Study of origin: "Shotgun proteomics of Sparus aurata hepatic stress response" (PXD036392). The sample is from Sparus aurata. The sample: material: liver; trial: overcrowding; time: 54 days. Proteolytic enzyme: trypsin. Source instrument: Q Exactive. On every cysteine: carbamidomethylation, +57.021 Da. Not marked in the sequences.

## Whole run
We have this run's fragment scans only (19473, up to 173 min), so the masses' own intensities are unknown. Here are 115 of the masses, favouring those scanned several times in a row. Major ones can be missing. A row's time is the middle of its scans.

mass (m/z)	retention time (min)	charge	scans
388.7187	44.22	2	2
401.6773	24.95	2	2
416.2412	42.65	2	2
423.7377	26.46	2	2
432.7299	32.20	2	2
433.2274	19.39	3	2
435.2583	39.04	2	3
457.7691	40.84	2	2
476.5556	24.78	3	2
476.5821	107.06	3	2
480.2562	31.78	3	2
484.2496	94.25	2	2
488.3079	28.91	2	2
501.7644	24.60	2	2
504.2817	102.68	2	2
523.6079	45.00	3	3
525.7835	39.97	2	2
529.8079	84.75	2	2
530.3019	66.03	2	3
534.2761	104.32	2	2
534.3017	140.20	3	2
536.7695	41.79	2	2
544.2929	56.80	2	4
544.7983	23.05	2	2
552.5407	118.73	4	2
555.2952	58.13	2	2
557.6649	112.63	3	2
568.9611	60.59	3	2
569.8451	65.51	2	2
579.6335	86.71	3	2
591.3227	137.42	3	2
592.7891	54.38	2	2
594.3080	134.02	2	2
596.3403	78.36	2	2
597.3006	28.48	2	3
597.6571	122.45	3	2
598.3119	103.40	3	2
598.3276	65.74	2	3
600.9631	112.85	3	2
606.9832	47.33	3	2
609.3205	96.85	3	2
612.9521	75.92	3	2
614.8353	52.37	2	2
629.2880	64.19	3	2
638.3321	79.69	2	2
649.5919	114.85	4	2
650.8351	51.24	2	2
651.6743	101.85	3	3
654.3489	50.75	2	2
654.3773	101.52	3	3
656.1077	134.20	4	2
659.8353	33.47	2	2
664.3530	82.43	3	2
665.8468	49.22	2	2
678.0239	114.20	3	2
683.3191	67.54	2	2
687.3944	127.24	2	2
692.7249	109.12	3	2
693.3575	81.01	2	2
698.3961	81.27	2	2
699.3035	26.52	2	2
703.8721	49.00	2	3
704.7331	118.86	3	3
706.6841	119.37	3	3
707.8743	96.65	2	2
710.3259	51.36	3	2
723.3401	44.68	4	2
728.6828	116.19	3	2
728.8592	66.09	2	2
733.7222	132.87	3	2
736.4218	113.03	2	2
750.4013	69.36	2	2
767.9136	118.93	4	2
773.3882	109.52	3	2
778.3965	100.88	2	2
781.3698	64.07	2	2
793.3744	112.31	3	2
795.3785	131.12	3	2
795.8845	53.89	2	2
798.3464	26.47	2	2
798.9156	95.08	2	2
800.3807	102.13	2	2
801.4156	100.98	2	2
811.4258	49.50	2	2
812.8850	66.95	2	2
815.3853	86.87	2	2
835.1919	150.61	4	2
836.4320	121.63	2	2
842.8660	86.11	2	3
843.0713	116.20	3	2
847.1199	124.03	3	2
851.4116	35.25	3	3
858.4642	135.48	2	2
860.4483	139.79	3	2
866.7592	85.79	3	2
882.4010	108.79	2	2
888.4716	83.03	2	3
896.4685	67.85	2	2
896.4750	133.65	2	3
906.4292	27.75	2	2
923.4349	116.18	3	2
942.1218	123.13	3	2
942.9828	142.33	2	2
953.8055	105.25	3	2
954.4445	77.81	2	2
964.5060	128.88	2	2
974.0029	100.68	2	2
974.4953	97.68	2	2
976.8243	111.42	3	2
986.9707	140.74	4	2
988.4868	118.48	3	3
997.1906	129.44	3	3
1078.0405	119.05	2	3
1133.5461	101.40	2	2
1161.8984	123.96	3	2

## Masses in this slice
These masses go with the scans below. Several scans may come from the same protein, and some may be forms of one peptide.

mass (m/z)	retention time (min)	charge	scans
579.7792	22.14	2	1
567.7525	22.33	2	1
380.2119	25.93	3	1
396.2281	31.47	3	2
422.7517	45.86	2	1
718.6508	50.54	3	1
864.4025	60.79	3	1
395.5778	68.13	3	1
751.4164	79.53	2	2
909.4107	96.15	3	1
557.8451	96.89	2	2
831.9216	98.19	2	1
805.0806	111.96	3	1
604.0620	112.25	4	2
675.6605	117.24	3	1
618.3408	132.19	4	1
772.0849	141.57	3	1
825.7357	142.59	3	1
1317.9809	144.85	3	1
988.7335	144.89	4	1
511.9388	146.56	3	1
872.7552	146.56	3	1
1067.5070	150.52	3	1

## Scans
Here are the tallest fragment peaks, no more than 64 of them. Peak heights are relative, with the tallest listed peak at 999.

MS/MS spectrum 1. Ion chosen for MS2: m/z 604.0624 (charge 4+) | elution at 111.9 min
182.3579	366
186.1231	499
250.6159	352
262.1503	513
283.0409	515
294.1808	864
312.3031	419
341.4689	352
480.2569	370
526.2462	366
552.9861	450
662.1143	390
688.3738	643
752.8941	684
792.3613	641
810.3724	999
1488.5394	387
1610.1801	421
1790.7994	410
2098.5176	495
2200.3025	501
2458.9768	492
Best candidate: NVVHASDSVEGAQREIQLWFK (90%)
Source protein: Nucleoside diphosphate kinase (NME4, A0A671W9T0)
Labelled peaks:
182.3579	366	?
186.1231	499	a2
250.6159	352	?
262.1503	513	?
283.0409	515	?
294.1808	864	y2
312.3031	419	?
341.4689	352	?
480.2569	370	y3
526.2462	366	?
552.9861	450	?
662.1143	390	?
688.3738	643	y11(2+)
752.8941	684	y12(2+)
792.3613	641	b8-H2O
810.3724	999	b8
1488.5394	387	?
1610.1801	421	?
1790.7994	410	?
2098.5176	495	?
2200.3025	501	?
2458.9768	492	?

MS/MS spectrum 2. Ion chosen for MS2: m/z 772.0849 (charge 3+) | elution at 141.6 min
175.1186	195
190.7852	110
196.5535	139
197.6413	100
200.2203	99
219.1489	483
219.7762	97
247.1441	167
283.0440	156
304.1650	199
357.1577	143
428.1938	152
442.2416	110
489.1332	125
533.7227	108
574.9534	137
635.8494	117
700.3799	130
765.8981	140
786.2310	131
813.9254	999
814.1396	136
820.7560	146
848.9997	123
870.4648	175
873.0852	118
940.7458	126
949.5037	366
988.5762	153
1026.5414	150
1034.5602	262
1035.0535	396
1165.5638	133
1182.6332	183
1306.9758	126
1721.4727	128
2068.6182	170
Best candidate: FVGLGTLPMQAPDLAVLEMRR (90%)
Source protein: 2-amino-3-carboxymuconate-6-semialdehyde decarboxylase (ACMSD, A0A671VSR5)
Labelled peaks:
175.1186	195	y1
190.7852	110	?
196.5535	139	?
197.6413	100	?
200.2203	99	?
219.1489	483	a2
219.7762	97	?
247.1441	167	b2
283.0440	156	?
304.1650	199	b3
357.1577	143	internal-PMQ
428.1938	152	internal-PMQA
442.2416	110	?
489.1332	125	?
533.7227	108	?
574.9534	137	?
635.8494	117	y11(2+)
700.3799	130	?
765.8981	140	?
786.2310	131	?
813.9254	999	y14(2+)
814.1396	136	?
820.7560	146	?
848.9997	123	?
870.4648	175	y15(2+)
873.0852	118	?
940.7458	126	?
949.5037	366	y17(2+)
988.5762	153	?
1026.5414	150	b10-H2O
1034.5602	262	y19(2+)
1035.0535	396	y19(2+) M+1
1165.5638	133	?
1182.6332	183	y10-NH3
1306.9758	126	?
1721.4727	128	?
2068.6182	170	?

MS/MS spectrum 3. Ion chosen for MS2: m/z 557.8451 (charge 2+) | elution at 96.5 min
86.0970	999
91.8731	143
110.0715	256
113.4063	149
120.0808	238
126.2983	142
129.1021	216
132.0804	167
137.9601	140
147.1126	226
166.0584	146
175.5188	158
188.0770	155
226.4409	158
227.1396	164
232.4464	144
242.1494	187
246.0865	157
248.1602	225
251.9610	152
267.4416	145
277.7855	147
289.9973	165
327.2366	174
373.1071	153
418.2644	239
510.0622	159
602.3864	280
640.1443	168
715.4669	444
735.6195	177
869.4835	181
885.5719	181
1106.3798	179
Best candidate: ASAGLLALGLTK (99%)
Source protein: Medium-chain acyl-CoA ligase ACSF2, mitochondrial (ACSF2, A0A671YHJ5)
Labelled peaks:
86.0970	999	immonium L/I
91.8731	143	?
110.0715	256	?
113.4063	149	?
120.0808	238	?
126.2983	142	?
129.1021	216	y1-H2O
132.0804	167	?
137.9601	140	?
147.1126	226	y1
166.0584	146	?
175.5188	158	?
188.0770	155	?
226.4409	158	?
227.1396	164	?
232.4464	144	?
242.1494	187	internal-AGL
246.0865	157	?
248.1602	225	y2
251.9610	152	?
267.4416	145	?
277.7855	147	?
289.9973	165	?
327.2366	174	?
373.1071	153	?
418.2644	239	y4
510.0622	159	?
602.3864	280	y6
640.1443	168	?
715.4669	444	y7
735.6195	177	?
869.4835	181	?
885.5719	181	y9
1106.3798	179	?

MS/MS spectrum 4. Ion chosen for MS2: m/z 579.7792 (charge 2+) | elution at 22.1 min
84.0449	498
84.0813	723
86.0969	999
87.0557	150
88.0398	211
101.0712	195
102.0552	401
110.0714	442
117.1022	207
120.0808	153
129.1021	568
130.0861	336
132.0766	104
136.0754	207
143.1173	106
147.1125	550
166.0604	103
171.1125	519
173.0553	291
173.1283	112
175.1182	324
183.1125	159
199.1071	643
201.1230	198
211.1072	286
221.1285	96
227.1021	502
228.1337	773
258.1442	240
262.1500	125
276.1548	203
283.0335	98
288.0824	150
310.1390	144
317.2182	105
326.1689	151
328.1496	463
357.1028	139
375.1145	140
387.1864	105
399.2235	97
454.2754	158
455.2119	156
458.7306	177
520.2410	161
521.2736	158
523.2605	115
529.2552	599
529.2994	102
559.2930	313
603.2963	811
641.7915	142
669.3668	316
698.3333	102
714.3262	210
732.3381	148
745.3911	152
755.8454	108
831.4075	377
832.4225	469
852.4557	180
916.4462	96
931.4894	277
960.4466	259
Best candidate: TPEVEPTEEK (99%)
Source protein: Syntaxin-18 (STX18, A0A671TF25)
Labelled peaks:
84.0449	498	immonium E-H2O
84.0813	723	immonium K-NH3
86.0969	999	?
87.0557	150	?
88.0398	211	?
101.0712	195	?
102.0552	401	immonium E
110.0714	442	?
117.1022	207	?
120.0808	153	?
129.1021	568	y1-H2O
130.0861	336	y1-NH3
132.0766	104	?
136.0754	207	?
143.1173	106	?
147.1125	550	y1
166.0604	103	?
171.1125	519	a2
173.0553	291	?
173.1283	112	?
175.1182	324	?
183.1125	159	?
199.1071	643	b2
201.1230	198	?
211.1072	286	?
221.1285	96	?
227.1021	502	?
228.1337	773	?
258.1442	240	y2-H2O
262.1500	125	?
276.1548	203	y2
283.0335	98	?
288.0824	150	?
310.1390	144	b3-H2O
317.2182	105	?
326.1689	151	internal-PEV
328.1496	463	b3
357.1028	139	?
375.1145	140	?
387.1864	105	y3-H2O
399.2235	97	?
454.2754	158	?
455.2119	156	internal-PEVE
458.7306	177	?
520.2410	161	?
521.2736	158	?
523.2605	115	?
529.2552	599	y9(2+)
529.2994	102	?
559.2930	313	?
603.2963	811	y5
641.7915	142	?
669.3668	316	?
698.3333	102	?
714.3262	210	y6-H2O
732.3381	148	y6
745.3911	152	?
755.8454	108	?
831.4075	377	y7
832.4225	469	?
852.4557	180	?
916.4462	96	?
931.4894	277	?
960.4466	259	y8

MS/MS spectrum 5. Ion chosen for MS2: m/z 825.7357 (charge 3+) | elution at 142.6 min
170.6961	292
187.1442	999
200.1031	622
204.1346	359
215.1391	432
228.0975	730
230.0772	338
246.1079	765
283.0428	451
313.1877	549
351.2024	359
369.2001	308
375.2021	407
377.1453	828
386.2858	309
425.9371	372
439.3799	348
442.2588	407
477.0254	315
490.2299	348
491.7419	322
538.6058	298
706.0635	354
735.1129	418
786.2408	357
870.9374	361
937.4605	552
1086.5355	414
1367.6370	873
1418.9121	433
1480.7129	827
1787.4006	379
Best candidate: SGTIFDNFLITDDVKEAEEFGK (90%)
Source protein: Calreticulin (LOC115592024, A0A671Y4D4)
Labelled peaks:
170.6961	292	?
187.1442	999	?
200.1031	622	?
204.1346	359	y2
215.1391	432	?
228.0975	730	b3-H2O
230.0772	338	?
246.1079	765	b3
283.0428	451	?
313.1877	549	?
351.2024	359	y3
369.2001	308	?
375.2021	407	internal-NFL
377.1453	828	internal-FDN
386.2858	309	?
425.9371	372	?
439.3799	348	?
442.2588	407	?
477.0254	315	?
490.2299	348	internal-IFDN
491.7419	322	?
538.6058	298	?
706.0635	354	?
735.1129	418	?
786.2408	357	?
870.9374	361	y15(2+)
937.4605	552	y8
1086.5355	414	?
1367.6370	873	y12
1418.9121	433	?
1480.7129	827	y13
1787.4006	379	?

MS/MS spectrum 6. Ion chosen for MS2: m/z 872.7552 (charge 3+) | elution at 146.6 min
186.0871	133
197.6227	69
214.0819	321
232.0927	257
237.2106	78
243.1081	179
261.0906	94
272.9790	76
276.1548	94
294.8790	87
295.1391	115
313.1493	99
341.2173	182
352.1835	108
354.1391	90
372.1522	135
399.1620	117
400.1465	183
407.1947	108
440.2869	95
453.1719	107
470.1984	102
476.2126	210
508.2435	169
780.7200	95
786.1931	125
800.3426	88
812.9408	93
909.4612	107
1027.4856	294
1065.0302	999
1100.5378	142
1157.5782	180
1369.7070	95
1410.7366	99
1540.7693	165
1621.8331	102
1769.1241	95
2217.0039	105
Best candidate: SSGANAPSQYITAALRDLYETMEK (90%)
Source protein: Ubiquitin carboxyl-terminal hydrolase (USP14, A0A671Y160)
Labelled peaks:
186.0871	133	internal-AN
197.6227	69	?
214.0819	321	b3-H2O
232.0927	257	b3
237.2106	78	?
243.1081	179	internal-GAN
261.0906	94	internal-ME
272.9790	76	?
276.1548	94	y2
294.8790	87	?
295.1391	115	internal-PSQ-H2O
313.1493	99	internal-PSQ
341.2173	182	?
352.1835	108	?
354.1391	90	?
372.1522	135	?
399.1620	117	b5-H2O
400.1465	183	b5-NH3
407.1947	108	y3
440.2869	95	?
453.1719	107	?
470.1984	102	b6-H2O
476.2126	210	internal-PSQY
508.2435	169	y4
780.7200	95	?
786.1931	125	?
800.3426	88	b9
812.9408	93	?
909.4612	107	?
1027.4856	294	?
1065.0302	999	y18(2+)
1100.5378	142	y19(2+)
1157.5782	180	y20(2+)
1369.7070	95	?
1410.7366	99	?
1540.7693	165	y13
1621.8331	102	?
1769.1241	95	?
2217.0039	105	?

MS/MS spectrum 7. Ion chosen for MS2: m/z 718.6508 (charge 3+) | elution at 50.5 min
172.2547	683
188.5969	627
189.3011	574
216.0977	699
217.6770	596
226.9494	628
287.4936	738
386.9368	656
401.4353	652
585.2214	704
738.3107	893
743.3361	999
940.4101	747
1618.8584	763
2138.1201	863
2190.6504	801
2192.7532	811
Best candidate: HNNTVGDTTNEEVTSYMNK (60%)
Source protein: Non-muscle caldesmon-like (lsp1a, A0A671U8L8), if the peptide is right
Labelled peaks:
172.2547	683	?
188.5969	627	?
189.3011	574	?
216.0977	699	?
217.6770	596	?
226.9494	628	?
287.4936	738	?
386.9368	656	?
401.4353	652	?
585.2214	704	?
738.3107	893	b7
743.3361	999	y6
940.4101	747	b9
1618.8584	763	?
2138.1201	863	?
2190.6504	801	?
2192.7532	811	?

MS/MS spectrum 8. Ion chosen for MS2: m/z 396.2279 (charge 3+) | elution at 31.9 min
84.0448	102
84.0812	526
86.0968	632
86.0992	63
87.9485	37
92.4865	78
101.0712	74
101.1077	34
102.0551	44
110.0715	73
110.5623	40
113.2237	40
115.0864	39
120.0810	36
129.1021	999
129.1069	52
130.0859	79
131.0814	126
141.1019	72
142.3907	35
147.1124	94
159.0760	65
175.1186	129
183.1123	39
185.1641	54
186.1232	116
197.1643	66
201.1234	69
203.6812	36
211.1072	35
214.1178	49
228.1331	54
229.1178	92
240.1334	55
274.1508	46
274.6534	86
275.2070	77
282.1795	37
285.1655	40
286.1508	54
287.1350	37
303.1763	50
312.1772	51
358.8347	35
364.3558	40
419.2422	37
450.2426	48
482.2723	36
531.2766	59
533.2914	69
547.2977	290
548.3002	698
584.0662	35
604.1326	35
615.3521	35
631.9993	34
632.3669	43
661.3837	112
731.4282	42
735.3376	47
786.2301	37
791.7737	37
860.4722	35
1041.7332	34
Best candidate: LNVEVVEEKK (98%)
Source protein: Vitamin K-dependent gamma-carboxylase (GGCX, A1KXW0)
Labelled peaks:
84.0448	102	immonium E-H2O
84.0812	526	immonium K-NH3
86.0968	632	immonium L/I
86.0992	63	?
87.9485	37	?
92.4865	78	?
101.0712	74	?
101.1077	34	immonium K
102.0551	44	immonium E
110.0715	73	?
110.5623	40	?
113.2237	40	?
115.0864	39	?
120.0810	36	?
129.1021	999	y1-H2O
129.1069	52	?
130.0859	79	y1-NH3
131.0814	126	?
141.1019	72	?
142.3907	35	?
147.1124	94	y1
159.0760	65	?
175.1186	129	?
183.1123	39	?
185.1641	54	?
186.1232	116	?
197.1643	66	?
201.1234	69	?
203.6812	36	?
211.1072	35	b2-NH3
214.1178	49	?
228.1331	54	b2
229.1178	92	?
240.1334	55	?
274.1508	46	?
274.6534	86	?
275.2070	77	y2
282.1795	37	?
285.1655	40	?
286.1508	54	?
287.1350	37	?
303.1763	50	?
312.1772	51	?
358.8347	35	?
364.3558	40	?
419.2422	37	?
450.2426	48	?
482.2723	36	?
531.2766	59	?
533.2914	69	y4
547.2977	290	?
548.3002	698	?
584.0662	35	?
604.1326	35	?
615.3521	35	?
631.9993	34	?
632.3669	43	?
661.3837	112	?
731.4282	42	y6
735.3376	47	?
786.2301	37	?
791.7737	37	?
860.4722	35	y7
1041.7332	34	?

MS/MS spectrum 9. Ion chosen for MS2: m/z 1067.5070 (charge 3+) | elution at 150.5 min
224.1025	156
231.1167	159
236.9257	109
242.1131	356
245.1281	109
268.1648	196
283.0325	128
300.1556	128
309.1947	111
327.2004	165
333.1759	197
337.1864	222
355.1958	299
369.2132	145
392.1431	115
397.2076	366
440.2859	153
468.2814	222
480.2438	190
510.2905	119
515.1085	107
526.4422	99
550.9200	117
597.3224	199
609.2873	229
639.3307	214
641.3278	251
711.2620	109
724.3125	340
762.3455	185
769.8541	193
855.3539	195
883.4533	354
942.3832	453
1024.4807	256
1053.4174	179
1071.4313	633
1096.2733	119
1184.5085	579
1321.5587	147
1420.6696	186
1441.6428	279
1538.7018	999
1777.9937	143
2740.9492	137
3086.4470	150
Best candidate: VMLGTDYPFPLGELEPGSLIESMDEFDAK (90%)
Source protein: 2-amino-3-carboxymuconate-6-semialdehyde decarboxylase (ACMSD, A0A671VSR5)
Labelled peaks:
224.1025	156	internal-PGS-H2O
231.1167	159	b2
236.9257	109	?
242.1131	356	internal-PGS
245.1281	109	internal-PF
268.1648	196	internal-PLG
283.0325	128	?
300.1556	128	internal-LGE
309.1947	111	?
327.2004	165	?
333.1759	197	y3
337.1864	222	?
355.1958	299	internal-PGSL
369.2132	145	?
392.1431	115	internal-DEF
397.2076	366	internal-PLGE
440.2859	153	?
468.2814	222	internal-PGSLI
480.2438	190	y4
510.2905	119	internal-PLGEL
515.1085	107	?
526.4422	99	?
550.9200	117	?
597.3224	199	internal-PGSLIE
609.2873	229	y5
639.3307	214	internal-PLGELE
641.3278	251	internal-PFPLGE
711.2620	109	?
724.3125	340	y6
762.3455	185	b7-H2O
769.8541	193	y14(2+)
855.3539	195	y7
883.4533	354	?
942.3832	453	y8
1024.4807	256	b9
1053.4174	179	y9-H2O
1071.4313	633	y9
1096.2733	119	?
1184.5085	579	y10
1321.5587	147	?
1420.6696	186	b13
1441.6428	279	y13
1538.7018	999	y14
1777.9937	143	?
2740.9492	137	?
3086.4470	150	?

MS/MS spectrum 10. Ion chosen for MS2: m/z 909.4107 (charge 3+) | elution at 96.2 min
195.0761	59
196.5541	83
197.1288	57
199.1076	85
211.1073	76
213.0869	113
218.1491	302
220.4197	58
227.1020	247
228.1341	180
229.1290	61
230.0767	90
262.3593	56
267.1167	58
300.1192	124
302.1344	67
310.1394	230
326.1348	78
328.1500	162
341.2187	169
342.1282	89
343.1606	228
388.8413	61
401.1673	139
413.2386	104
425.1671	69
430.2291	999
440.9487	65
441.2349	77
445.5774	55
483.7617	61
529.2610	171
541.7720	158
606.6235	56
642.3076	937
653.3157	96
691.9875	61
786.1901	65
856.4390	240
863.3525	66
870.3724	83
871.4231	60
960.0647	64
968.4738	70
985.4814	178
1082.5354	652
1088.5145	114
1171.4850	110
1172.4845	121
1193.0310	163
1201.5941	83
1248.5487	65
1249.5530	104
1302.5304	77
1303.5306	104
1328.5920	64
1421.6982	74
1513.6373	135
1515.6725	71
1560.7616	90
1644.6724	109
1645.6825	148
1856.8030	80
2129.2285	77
Best candidate: INDPSDTKPEDWDMPETIPDPDAK (99%)
Source protein: Calreticulin (LOC115592024, A0A671Y4D4)
Labelled peaks:
195.0761	59	?
196.5541	83	?
197.1288	57	?
199.1076	85	internal-PE-CO
211.1073	76	b2-NH3
213.0869	113	internal-DP
218.1491	302	y2
220.4197	58	?
227.1020	247	internal-PE
228.1341	180	b2
229.1290	61	?
230.0767	90	internal-ND
262.3593	56	?
267.1167	58	?
300.1192	124	internal-DPS
302.1344	67	?
310.1394	230	internal-PDP
326.1348	78	b3-NH3
328.1500	162	internal-PET
341.2187	169	?
342.1282	89	internal-PED
343.1606	228	b3
388.8413	61	?
401.1673	139	internal-PSDT
413.2386	104	?
425.1671	69	internal-PDPD
430.2291	999	y4
440.9487	65	?
441.2349	77	internal-PETI
445.5774	55	?
483.7617	61	?
529.2610	171	internal-PSDTK
541.7720	158	y10(2+)
606.6235	56	?
642.3076	937	y6
653.3157	96	internal-PETIPD
691.9875	61	?
786.1901	65	?
856.4390	240	y8
863.3525	66	?
870.3724	83	?
871.4231	60	b8
960.0647	64	?
968.4738	70	b9
985.4814	178	y9
1082.5354	652	y10
1088.5145	114	?
1171.4850	110	?
1172.4845	121	?
1193.0310	163	?
1201.5941	83	?
1248.5487	65	?
1249.5530	104	?
1302.5304	77	?
1303.5306	104	?
1328.5920	64	y12
1421.6982	74	?
1513.6373	135	b13
1515.6725	71	?
1560.7616	90	?
1644.6724	109	b14
1645.6825	148	b14 M+1
1856.8030	80	?
2129.2285	77	?

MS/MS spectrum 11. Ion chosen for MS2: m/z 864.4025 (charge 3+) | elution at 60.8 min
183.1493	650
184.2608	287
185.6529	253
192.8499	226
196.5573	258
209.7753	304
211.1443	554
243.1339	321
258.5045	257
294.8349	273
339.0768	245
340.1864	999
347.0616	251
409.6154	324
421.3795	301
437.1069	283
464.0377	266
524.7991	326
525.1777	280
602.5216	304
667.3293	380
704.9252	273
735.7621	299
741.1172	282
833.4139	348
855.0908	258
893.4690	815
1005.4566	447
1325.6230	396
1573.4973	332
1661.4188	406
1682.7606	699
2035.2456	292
Best candidate: LEPLEPETPMETDSESGAASASSKK (90%)
Source protein: Ubiquitin carboxyl-terminal hydrolase (USP14, A0A671Y160)
Labelled peaks:
183.1493	650	?
184.2608	287	?
185.6529	253	?
192.8499	226	?
196.5573	258	?
209.7753	304	?
211.1443	554	?
243.1339	321	b2
258.5045	257	?
294.8349	273	?
339.0768	245	?
340.1864	999	b3
347.0616	251	?
409.6154	324	?
421.3795	301	?
437.1069	283	?
464.0377	266	?
524.7991	326	?
525.1777	280	?
602.5216	304	?
667.3293	380	internal-PLEPET
704.9252	273	?
735.7621	299	?
741.1172	282	?
833.4139	348	?
855.0908	258	?
893.4690	815	y10
1005.4566	447	y20(2+)
1325.6230	396	y14
1573.4973	332	?
1661.4188	406	?
1682.7606	699	y17
2035.2456	292	?

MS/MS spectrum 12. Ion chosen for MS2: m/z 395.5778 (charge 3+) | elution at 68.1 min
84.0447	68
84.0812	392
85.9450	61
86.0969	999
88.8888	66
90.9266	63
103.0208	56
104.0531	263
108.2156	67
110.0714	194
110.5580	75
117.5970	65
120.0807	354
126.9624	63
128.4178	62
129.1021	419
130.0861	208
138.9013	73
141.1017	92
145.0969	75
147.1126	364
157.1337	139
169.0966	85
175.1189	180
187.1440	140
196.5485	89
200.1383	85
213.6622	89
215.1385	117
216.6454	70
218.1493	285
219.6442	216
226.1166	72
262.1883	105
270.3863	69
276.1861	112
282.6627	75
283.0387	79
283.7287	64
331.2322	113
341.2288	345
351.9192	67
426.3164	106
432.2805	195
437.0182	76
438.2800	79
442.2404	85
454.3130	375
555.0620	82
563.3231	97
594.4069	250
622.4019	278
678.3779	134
Best candidate: ALRIPAMTIAK (99%)
Source protein: 60 kDa heat shock protein, mitochondrial (HSPD1, A0A671YK64)
Labelled peaks:
84.0447	68	?
84.0812	392	immonium K-NH3
85.9450	61	?
86.0969	999	immonium L/I
88.8888	66	?
90.9266	63	?
103.0208	56	?
104.0531	263	immonium M
108.2156	67	?
110.0714	194	?
110.5580	75	?
117.5970	65	?
120.0807	354	?
126.9624	63	?
128.4178	62	?
129.1021	419	y1-H2O
130.0861	208	y1-NH3
138.9013	73	?
141.1017	92	internal-PA-CO
145.0969	75	?
147.1126	364	y1
157.1337	139	a2
169.0966	85	internal-PA
175.1189	180	?
187.1440	140	internal-TI-CO
196.5485	89	?
200.1383	85	y2-H2O
213.6622	89	?
215.1385	117	internal-TI
216.6454	70	y4(2+)
218.1493	285	y2
219.6442	216	?
226.1166	72	?
262.1883	105	?
270.3863	69	?
276.1861	112	b5(2+)
282.6627	75	?
283.0387	79	?
283.7287	64	?
331.2322	113	y3
341.2288	345	b3
351.9192	67	?
426.3164	106	a4
432.2805	195	y4
437.0182	76	?
438.2800	79	internal-RIPA
442.2404	85	?
454.3130	375	b4
555.0620	82	?
563.3231	97	y5
594.4069	250	a6
622.4019	278	b6
678.3779	134	?

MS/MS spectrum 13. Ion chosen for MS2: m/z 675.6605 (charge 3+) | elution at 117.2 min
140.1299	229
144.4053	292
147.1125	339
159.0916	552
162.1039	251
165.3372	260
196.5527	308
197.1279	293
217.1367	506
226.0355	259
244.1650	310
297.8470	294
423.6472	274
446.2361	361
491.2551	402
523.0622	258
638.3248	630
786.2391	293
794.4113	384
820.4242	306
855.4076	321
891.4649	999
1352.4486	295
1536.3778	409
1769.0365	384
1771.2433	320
Best candidate: DGQTGDIGYLNPGVFTQSR (60%)
Source protein: Vitamin K-dependent gamma-carboxylase (GGCX, A1KXW0), if the peptide is right
Labelled peaks:
140.1299	229	?
144.4053	292	?
147.1125	339	?
159.0916	552	?
162.1039	251	?
165.3372	260	?
196.5527	308	?
197.1279	293	?
217.1367	506	?
226.0355	259	?
244.1650	310	?
297.8470	294	?
423.6472	274	?
446.2361	361	y8(2+)
491.2551	402	y4
523.0622	258	?
638.3248	630	y5
786.2391	293	?
794.4113	384	y7
820.4242	306	?
855.4076	321	?
891.4649	999	y8
1352.4486	295	?
1536.3778	409	?
1769.0365	384	?
1771.2433	320	?

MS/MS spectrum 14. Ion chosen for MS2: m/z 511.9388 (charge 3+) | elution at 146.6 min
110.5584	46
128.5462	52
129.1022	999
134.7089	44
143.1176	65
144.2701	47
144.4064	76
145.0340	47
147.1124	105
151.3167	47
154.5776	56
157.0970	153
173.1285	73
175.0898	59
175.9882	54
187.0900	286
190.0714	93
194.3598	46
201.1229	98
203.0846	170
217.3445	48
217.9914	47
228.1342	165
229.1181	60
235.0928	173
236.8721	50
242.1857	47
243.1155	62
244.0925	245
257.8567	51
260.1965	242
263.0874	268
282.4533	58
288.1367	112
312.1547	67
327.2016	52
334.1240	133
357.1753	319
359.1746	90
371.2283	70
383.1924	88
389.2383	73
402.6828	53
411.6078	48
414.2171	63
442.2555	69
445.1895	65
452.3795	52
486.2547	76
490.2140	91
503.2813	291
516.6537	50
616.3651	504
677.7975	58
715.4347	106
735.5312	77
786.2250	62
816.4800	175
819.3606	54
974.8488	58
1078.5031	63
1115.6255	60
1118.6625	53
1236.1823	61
Best candidate: GVMMAVETVINELK (99%)
Source protein: 60 kDa heat shock protein, mitochondrial (HSPD1, A0A671YK64)
Labelled peaks:
110.5584	46	?
128.5462	52	?
129.1022	999	a2
134.7089	44	?
143.1176	65	?
144.2701	47	?
144.4064	76	?
145.0340	47	?
147.1124	105	y1
151.3167	47	?
154.5776	56	?
157.0970	153	b2
173.1285	73	internal-TV-CO
175.0898	59	internal-MA-CO
175.9882	54	?
187.0900	286	?
190.0714	93	?
194.3598	46	?
201.1229	98	internal-TV
203.0846	170	internal-MA
217.3445	48	?
217.9914	47	?
228.1342	165	internal-IN
229.1181	60	internal-VE
235.0928	173	internal-MM-CO
236.8721	50	?
242.1857	47	y2-H2O
243.1155	62	?
244.0925	245	internal-NE
257.8567	51	?
260.1965	242	y2
263.0874	268	internal-MM
282.4533	58	?
288.1367	112	b3
312.1547	67	?
327.2016	52	internal-VIN
334.1240	133	internal-MMA
357.1753	319	internal-INE
359.1746	90	?
371.2283	70	y3-H2O
383.1924	88	?
389.2383	73	y3
402.6828	53	?
411.6078	48	?
414.2171	63	?
442.2555	69	?
445.1895	65	?
452.3795	52	?
486.2547	76	y4-NH3
490.2140	91	b5
503.2813	291	y4
516.6537	50	?
616.3651	504	y5
677.7975	58	?
715.4347	106	y6
735.5312	77	?
786.2250	62	?
816.4800	175	y7
819.3606	54	?
974.8488	58	?
1078.5031	63	?
1115.6255	60	y10
1118.6625	53	?
1236.1823	61	?

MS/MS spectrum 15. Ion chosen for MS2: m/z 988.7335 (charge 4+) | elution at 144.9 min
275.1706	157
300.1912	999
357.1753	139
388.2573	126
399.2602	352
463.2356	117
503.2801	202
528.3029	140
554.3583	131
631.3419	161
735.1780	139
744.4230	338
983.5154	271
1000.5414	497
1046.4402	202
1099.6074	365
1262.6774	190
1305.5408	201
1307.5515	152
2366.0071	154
Best candidate: SVIVLDSLQPGMFHFDDVMQAGSSQYVQQLQDLQK (90%)
Source protein: Medium-chain acyl-CoA ligase ACSF2, mitochondrial (ACSF2, A0A671YHJ5)
Labelled peaks:
275.1706	157	y2
300.1912	999	b3
357.1753	139	internal-LQD
388.2573	126	y3
399.2602	352	b4
463.2356	117	?
503.2801	202	y4
528.3029	140	?
554.3583	131	?
631.3419	161	y5
735.1780	139	?
744.4230	338	y6
983.5154	271	y8-NH3
1000.5414	497	y8
1046.4402	202	?
1099.6074	365	y9
1262.6774	190	y10
1305.5408	201	?
1307.5515	152	?
2366.0071	154	?

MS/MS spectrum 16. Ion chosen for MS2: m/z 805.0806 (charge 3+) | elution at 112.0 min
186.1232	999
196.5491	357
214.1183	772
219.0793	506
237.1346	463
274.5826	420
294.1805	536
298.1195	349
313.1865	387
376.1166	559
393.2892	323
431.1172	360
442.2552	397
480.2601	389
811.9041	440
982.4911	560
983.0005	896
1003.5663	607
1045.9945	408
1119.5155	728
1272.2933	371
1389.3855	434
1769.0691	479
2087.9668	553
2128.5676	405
Best candidate: NVVHASDSVEGAQREIQLWFK (90%)
Source protein: Nucleoside diphosphate kinase (NME4, A0A671W9T0)
Labelled peaks:
186.1232	999	a2
196.5491	357	?
214.1183	772	b2
219.0793	506	?
237.1346	463	?
274.5826	420	?
294.1805	536	y2
298.1195	349	?
313.1865	387	b3
376.1166	559	?
393.2892	323	?
431.1172	360	?
442.2552	397	?
480.2601	389	y3
811.9041	440	?
982.4911	560	y17(2+)
983.0005	896	y17(2+) M+1
1003.5663	607	?
1045.9945	408	?
1119.5155	728	?
1272.2933	371	?
1389.3855	434	?
1769.0691	479	?
2087.9668	553	?
2128.5676	405	?

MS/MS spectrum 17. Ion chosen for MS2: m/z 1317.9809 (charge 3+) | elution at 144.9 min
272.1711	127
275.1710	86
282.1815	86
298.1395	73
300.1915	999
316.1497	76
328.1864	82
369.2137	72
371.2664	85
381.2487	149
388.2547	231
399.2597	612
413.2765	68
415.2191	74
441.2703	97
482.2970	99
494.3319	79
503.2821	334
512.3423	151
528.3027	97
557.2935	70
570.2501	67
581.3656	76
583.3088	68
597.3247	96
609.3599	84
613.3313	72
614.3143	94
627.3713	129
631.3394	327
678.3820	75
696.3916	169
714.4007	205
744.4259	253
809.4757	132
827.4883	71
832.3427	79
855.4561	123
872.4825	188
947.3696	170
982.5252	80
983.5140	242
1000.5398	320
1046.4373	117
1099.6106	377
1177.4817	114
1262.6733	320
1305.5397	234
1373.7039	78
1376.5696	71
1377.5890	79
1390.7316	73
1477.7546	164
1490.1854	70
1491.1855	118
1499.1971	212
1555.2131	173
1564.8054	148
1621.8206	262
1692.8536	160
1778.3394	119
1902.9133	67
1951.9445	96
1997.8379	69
The same neutral mass as scan 15, in a different charge state and at about the same time. Recurring here: that scan's y2, y3, y4, y5, y6, y8, y9 and y10.
Best candidate: SVIVLDSLQPGMFHFDDVMQAGSSQYVQQLQDLQK (99%)
Source protein: Medium-chain acyl-CoA ligase ACSF2, mitochondrial (ACSF2, A0A671YHJ5)
Labelled peaks:
272.1711	127	?
275.1710	86	y2
282.1815	86	b3-H2O
298.1395	73	internal-LDS-H2O
300.1915	999	b3
316.1497	76	internal-LDS
328.1864	82	internal-VLD
369.2137	72	?
371.2664	85	a4
381.2487	149	b4-H2O
388.2547	231	y3
399.2597	612	b4
413.2765	68	?
415.2191	74	internal-VLDS
441.2703	97	internal-IVLD
482.2970	99	?
494.3319	79	b5-H2O
503.2821	334	y4
512.3423	151	b5
528.3027	97	?
557.2935	70	?
570.2501	67	internal-PGMFH
581.3656	76	?
583.3088	68	?
597.3247	96	?
609.3599	84	b6-H2O
613.3313	72	y5-H2O
614.3143	94	y5-NH3
627.3713	129	b6
631.3394	327	y5
678.3820	75	?
696.3916	169	b7-H2O
714.4007	205	b7
744.4259	253	y6
809.4757	132	b8-H2O
827.4883	71	b8
832.3427	79	?
855.4561	123	y7-NH3
872.4825	188	y7
947.3696	170	?
982.5252	80	y8-H2O
983.5140	242	y8-NH3
1000.5398	320	y8
1046.4373	117	?
1099.6106	377	y9
1177.4817	114	?
1262.6733	320	y10
1305.5397	234	?
1373.7039	78	y11-NH3
1376.5696	71	?
1377.5890	79	?
1390.7316	73	y11
1477.7546	164	y12
1490.1854	70	y26-H2O(2+)
1491.1855	118	?
1499.1971	212	y26(2+)
1555.2131	173	?
1564.8054	148	y13
1621.8206	262	y14
1692.8536	160	y15
1778.3394	119	?
1902.9133	67	?
1951.9445	96	y17
1997.8379	69	?

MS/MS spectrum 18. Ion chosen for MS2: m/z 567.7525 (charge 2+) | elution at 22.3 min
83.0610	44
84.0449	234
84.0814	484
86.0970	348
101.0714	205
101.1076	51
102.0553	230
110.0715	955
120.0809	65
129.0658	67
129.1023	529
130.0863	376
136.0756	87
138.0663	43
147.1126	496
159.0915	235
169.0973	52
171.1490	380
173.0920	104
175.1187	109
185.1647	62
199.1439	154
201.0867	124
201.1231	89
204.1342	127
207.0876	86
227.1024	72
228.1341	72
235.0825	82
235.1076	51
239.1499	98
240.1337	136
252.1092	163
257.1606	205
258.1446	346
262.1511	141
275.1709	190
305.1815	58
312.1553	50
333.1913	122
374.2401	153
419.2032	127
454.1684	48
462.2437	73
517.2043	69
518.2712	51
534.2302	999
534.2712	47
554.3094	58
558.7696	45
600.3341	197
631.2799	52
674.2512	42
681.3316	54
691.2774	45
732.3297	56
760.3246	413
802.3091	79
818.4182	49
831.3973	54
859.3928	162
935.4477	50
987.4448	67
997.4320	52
Best candidate: HNSDYGQWK (99%)
Source protein: Calreticulin (LOC115592024, A0A671Y4D4)
Labelled peaks:
83.0610	44	?
84.0449	234	immonium Q-NH3
84.0814	484	immonium K-NH3
86.0970	348	?
101.0714	205	immonium Q
101.1076	51	immonium K
102.0553	230	?
110.0715	955	immonium H
120.0809	65	?
129.0658	67	?
129.1023	529	y1-H2O
130.0863	376	y1-NH3
136.0756	87	immonium Y
138.0663	43	?
147.1126	496	y1
159.0915	235	immonium W
169.0973	52	?
171.1490	380	?
173.0920	104	?
175.1187	109	?
185.1647	62	?
199.1439	154	?
201.0867	124	?
201.1231	89	?
204.1342	127	?
207.0876	86	?
227.1024	72	?
228.1341	72	?
235.0825	82	b2-NH3
235.1076	51	?
239.1499	98	?
240.1337	136	?
252.1092	163	b2
257.1606	205	?
258.1446	346	?
262.1511	141	?
275.1709	190	?
305.1815	58	?
312.1553	50	?
333.1913	122	y2
374.2401	153	?
419.2032	127	?
454.1684	48	b4
462.2437	73	?
517.2043	69	?
518.2712	51	y4
534.2302	999	?
534.2712	47	?
554.3094	58	?
558.7696	45	?
600.3341	197	?
631.2799	52	?
674.2512	42	b6
681.3316	54	y5
691.2774	45	?
732.3297	56	?
760.3246	413	?
802.3091	79	b7
818.4182	49	?
831.3973	54	?
859.3928	162	?
935.4477	50	?
987.4448	67	?
997.4320	52	y8

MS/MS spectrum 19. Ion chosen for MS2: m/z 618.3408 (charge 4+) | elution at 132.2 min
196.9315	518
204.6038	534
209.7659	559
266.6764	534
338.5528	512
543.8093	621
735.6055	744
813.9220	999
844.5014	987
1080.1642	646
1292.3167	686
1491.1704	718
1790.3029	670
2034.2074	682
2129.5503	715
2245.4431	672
Best candidate: RFVGLGTLPMQAPDLAVLEMRR (60%)
Source protein: 2-amino-3-carboxymuconate-6-semialdehyde decarboxylase (ACMSD, A0A671VSR5), if the peptide is right
Labelled peaks:
196.9315	518	?
204.6038	534	?
209.7659	559	?
266.6764	534	?
338.5528	512	?
543.8093	621	?
735.6055	744	?
813.9220	999	y14(2+)
844.5014	987	b8
1080.1642	646	?
1292.3167	686	?
1491.1704	718	?
1790.3029	670	?
2034.2074	682	?
2129.5503	715	?
2245.4431	672	?

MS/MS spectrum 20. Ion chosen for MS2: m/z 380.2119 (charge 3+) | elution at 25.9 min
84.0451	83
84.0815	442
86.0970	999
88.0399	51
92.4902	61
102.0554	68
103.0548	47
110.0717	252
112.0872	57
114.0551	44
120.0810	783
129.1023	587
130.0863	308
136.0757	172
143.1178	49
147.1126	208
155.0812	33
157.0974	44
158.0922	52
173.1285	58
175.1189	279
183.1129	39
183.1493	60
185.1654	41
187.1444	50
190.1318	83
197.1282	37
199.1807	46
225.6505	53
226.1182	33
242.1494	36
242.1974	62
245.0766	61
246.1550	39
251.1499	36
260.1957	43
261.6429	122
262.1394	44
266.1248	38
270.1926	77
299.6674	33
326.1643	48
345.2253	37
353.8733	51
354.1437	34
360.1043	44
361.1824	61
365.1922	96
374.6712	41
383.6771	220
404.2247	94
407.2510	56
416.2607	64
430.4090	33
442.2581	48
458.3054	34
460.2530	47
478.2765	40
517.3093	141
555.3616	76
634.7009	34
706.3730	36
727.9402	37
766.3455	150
Best candidate: RLHDEDLLK (99%)
Source protein: Bifunctional UDP-N-acetylglucosamine 2-epimerase/N-acetylmannosamine kinase (GNE, A0A671UWQ2)
Labelled peaks:
84.0451	83	immonium E-H2O
84.0815	442	immonium K-NH3
86.0970	999	immonium L/I
88.0399	51	immonium D
92.4902	61	?
102.0554	68	immonium E
103.0548	47	?
110.0717	252	immonium H
112.0872	57	immonium R-NH3
114.0551	44	?
120.0810	783	?
129.1023	587	y1-H2O
130.0863	308	y1-NH3
136.0757	172	?
143.1178	49	?
147.1126	208	y1
155.0812	33	?
157.0974	44	?
158.0922	52	?
173.1285	58	?
175.1189	279	?
183.1129	39	?
183.1493	60	?
185.1654	41	?
187.1444	50	y3(2+)
190.1318	83	?
197.1282	37	?
199.1807	46	?
225.6505	53	?
226.1182	33	?
242.1494	36	?
242.1974	62	a2
245.0766	61	?
246.1550	39	?
251.1499	36	?
260.1957	43	y2
261.6429	122	b4(2+)
262.1394	44	?
266.1248	38	?
270.1926	77	b2
299.6674	33	?
326.1643	48	b5(2+)
345.2253	37	?
353.8733	51	?
354.1437	34	?
360.1043	44	internal-DED
361.1824	61	?
365.1922	96	?
374.6712	41	b6-H2O(2+)
383.6771	220	b6(2+)
404.2247	94	?
407.2510	56	b3
416.2607	64	?
430.4090	33	?
442.2581	48	?
458.3054	34	?
460.2530	47	?
478.2765	40	?
517.3093	141	?
555.3616	76	?
634.7009	34	?
706.3730	36	?
727.9402	37	?
766.3455	150	b6

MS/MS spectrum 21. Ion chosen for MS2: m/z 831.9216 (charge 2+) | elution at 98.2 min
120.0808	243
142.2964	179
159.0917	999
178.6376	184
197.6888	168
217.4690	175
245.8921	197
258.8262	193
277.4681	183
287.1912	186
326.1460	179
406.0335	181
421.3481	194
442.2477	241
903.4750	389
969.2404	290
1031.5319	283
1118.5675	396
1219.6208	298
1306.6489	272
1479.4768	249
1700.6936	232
Best candidate: IGWSTSQAALDLGTDK (90%)
Source protein: ATP-dependent RNA helicase (DDX1, A0A671WIC3)
Labelled peaks:
120.0808	243	?
142.2964	179	?
159.0917	999	immonium W
178.6376	184	?
197.6888	168	?
217.4690	175	?
245.8921	197	?
258.8262	193	?
277.4681	183	?
287.1912	186	?
326.1460	179	?
406.0335	181	?
421.3481	194	?
442.2477	241	?
903.4750	389	y9
969.2404	290	?
1031.5319	283	y10
1118.5675	396	y11
1219.6208	298	y12
1306.6489	272	y13
1479.4768	249	?
1700.6936	232	?

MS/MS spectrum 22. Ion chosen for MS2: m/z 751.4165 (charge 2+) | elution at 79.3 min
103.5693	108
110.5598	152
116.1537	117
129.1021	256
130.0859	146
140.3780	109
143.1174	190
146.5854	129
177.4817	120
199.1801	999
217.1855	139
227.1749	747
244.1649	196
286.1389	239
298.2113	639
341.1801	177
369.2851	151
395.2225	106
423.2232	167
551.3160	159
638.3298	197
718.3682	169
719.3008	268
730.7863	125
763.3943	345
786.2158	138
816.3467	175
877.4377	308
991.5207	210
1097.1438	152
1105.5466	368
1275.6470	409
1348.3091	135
Best candidate: IIAVDINPDKFEK (99%)
Source protein: Alcohol dehydrogenase 1 (LOC115566466, A0A671WN04)
Labelled peaks:
103.5693	108	?
110.5598	152	?
116.1537	117	?
129.1021	256	y1-H2O
130.0859	146	y1-NH3
140.3780	109	?
143.1174	190	?
146.5854	129	?
177.4817	120	?
199.1801	999	a2
217.1855	139	?
227.1749	747	b2
244.1649	196	?
286.1389	239	internal-AVD
298.2113	639	b3
341.1801	177	internal-PDK
369.2851	151	?
395.2225	106	?
423.2232	167	y3
551.3160	159	y4
638.3298	197	y11(2+)
718.3682	169	?
719.3008	268	?
730.7863	125	?
763.3943	345	y6
786.2158	138	?
816.3467	175	?
877.4377	308	y7
991.5207	210	?
1097.1438	152	?
1105.5466	368	y9
1275.6470	409	y11
1348.3091	135	?

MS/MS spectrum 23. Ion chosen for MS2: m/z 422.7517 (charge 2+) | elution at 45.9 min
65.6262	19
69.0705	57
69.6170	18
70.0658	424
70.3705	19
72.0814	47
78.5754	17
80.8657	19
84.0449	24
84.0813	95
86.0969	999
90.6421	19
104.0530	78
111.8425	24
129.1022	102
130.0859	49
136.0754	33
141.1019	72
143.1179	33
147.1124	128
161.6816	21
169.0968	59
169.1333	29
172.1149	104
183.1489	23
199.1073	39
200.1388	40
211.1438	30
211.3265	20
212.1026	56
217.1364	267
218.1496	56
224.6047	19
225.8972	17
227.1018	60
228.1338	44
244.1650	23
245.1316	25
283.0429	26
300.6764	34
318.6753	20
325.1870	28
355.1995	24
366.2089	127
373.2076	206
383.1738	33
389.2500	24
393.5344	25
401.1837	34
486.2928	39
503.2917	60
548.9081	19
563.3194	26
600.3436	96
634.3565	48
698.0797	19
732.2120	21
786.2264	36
Compared with scan 12, the neutral mass is about 340.22 Da lighter. The peaks in common include scan 12's y1, y2 and y5.
Best candidate: IPAMTIAK (98%)
Source protein: 60 kDa heat shock protein, mitochondrial (HSPD1, A0A671YK64)
Labelled peaks:
65.6262	19	?
69.0705	57	?
69.6170	18	?
70.0658	424	immonium P
70.3705	19	?
72.0814	47	?
78.5754	17	?
80.8657	19	?
84.0449	24	?
84.0813	95	immonium K-NH3
86.0969	999	immonium L/I
90.6421	19	?
104.0530	78	immonium M
111.8425	24	?
129.1022	102	y1-H2O
130.0859	49	y1-NH3
136.0754	33	?
141.1019	72	internal-PA-CO
143.1179	33	?
147.1124	128	y1
161.6816	21	?
169.0968	59	internal-PA
169.1333	29	?
172.1149	104	?
183.1489	23	a2
199.1073	39	?
200.1388	40	y2-H2O
211.1438	30	b2
211.3265	20	?
212.1026	56	?
217.1364	267	?
218.1496	56	y2
224.6047	19	?
225.8972	17	?
227.1018	60	?
228.1338	44	?
244.1650	23	?
245.1316	25	?
283.0429	26	?
300.6764	34	?
318.6753	20	?
325.1870	28	?
355.1995	24	?
366.2089	127	y7(2+)
373.2076	206	?
383.1738	33	?
389.2500	24	?
393.5344	25	?
401.1837	34	internal-PAMT
486.2928	39	?
503.2917	60	?
548.9081	19	?
563.3194	26	y5
600.3436	96	?
634.3565	48	y6
698.0797	19	?
732.2120	21	?
786.2264	36	?

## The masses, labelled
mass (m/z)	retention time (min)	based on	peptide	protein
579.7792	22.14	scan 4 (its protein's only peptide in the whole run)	TPEVEPTEEK	STX18 (rests on one peptide)
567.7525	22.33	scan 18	HNSDYGQWK	Calreticulin (A0A671Y4D4)
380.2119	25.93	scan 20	RLHDEDLLK	GNE
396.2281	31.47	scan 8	LNVEVVEEKK	GGCX
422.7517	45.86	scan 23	IPAMTIAK	HSPD1
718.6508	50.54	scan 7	HNNTVGDTTNEEVTSYMNK (uncertain)	lsp1a, if the peptide is right
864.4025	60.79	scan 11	LEPLEPETPMETDSESGAASASSKK	USP14
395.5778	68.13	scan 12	ALRIPAMTIAK	HSPD1
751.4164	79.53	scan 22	IIAVDINPDKFEK	Alcohol dehydrogenase 1 (A0A671WN04)
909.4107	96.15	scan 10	INDPSDTKPEDWDMPETIPDPDAK	Calreticulin (A0A671Y4D4)
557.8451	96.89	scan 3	ASAGLLALGLTK	ACSF2
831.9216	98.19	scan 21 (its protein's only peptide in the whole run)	IGWSTSQAALDLGTDK	DDX1 (rests on one peptide)
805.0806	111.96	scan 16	NVVHASDSVEGAQREIQLWFK	NME4
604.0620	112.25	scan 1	NVVHASDSVEGAQREIQLWFK	NME4
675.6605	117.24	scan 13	DGQTGDIGYLNPGVFTQSR (uncertain)	GGCX, if the peptide is right
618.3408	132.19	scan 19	RFVGLGTLPMQAPDLAVLEMRR (uncertain)	ACMSD, if the peptide is right
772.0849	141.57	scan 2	FVGLGTLPMQAPDLAVLEMRR	ACMSD
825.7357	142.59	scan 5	SGTIFDNFLITDDVKEAEEFGK	Calreticulin (A0A671Y4D4)
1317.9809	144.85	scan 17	SVIVLDSLQPGMFHFDDVMQAGSSQYVQQLQDLQK	ACSF2
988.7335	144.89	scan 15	SVIVLDSLQPGMFHFDDVMQAGSSQYVQQLQDLQK	ACSF2
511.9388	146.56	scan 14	GVMMAVETVINELK	HSPD1
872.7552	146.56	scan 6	SSGANAPSQYITAALRDLYETMEK	USP14
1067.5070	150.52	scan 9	VMLGTDYPFPLGELEPGSLIESMDEFDAK	ACMSD

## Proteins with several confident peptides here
- Scans 2 and 9: 2 peptides of 2-amino-3-carboxymuconate-6-semialdehyde decarboxylase (ACMSD, A0A671VSR5). These scans cover residues 111-131 and 286-314 of its 336 residues. Scan 19 may belong here too.
- Scans 3, 15 and 17: 2 peptides of Medium-chain acyl-CoA ligase ACSF2, mitochondrial (ACSF2, A0A671YHJ5). These scans cover residues 109-120 and 212-246 of its 613 residues.
- Scans 5, 10 and 18: 3 peptides of Calreticulin (LOC115592024, A0A671Y4D4). These scans cover residues 43-51, 226-249 and 324-345 of its 421 residues.
- Scans 6 and 11: 2 peptides of Ubiquitin carboxyl-terminal hydrolase (USP14, A0A671Y160). These scans cover residues 142-165 and 215-239 of its 491 residues.
- Scans 12, 14 and 23: 3 peptides of 60 kDa heat shock protein, mitochondrial (HSPD1, A0A671YK64). These scans cover residues 143-156 and 471-481 of its 579 residues.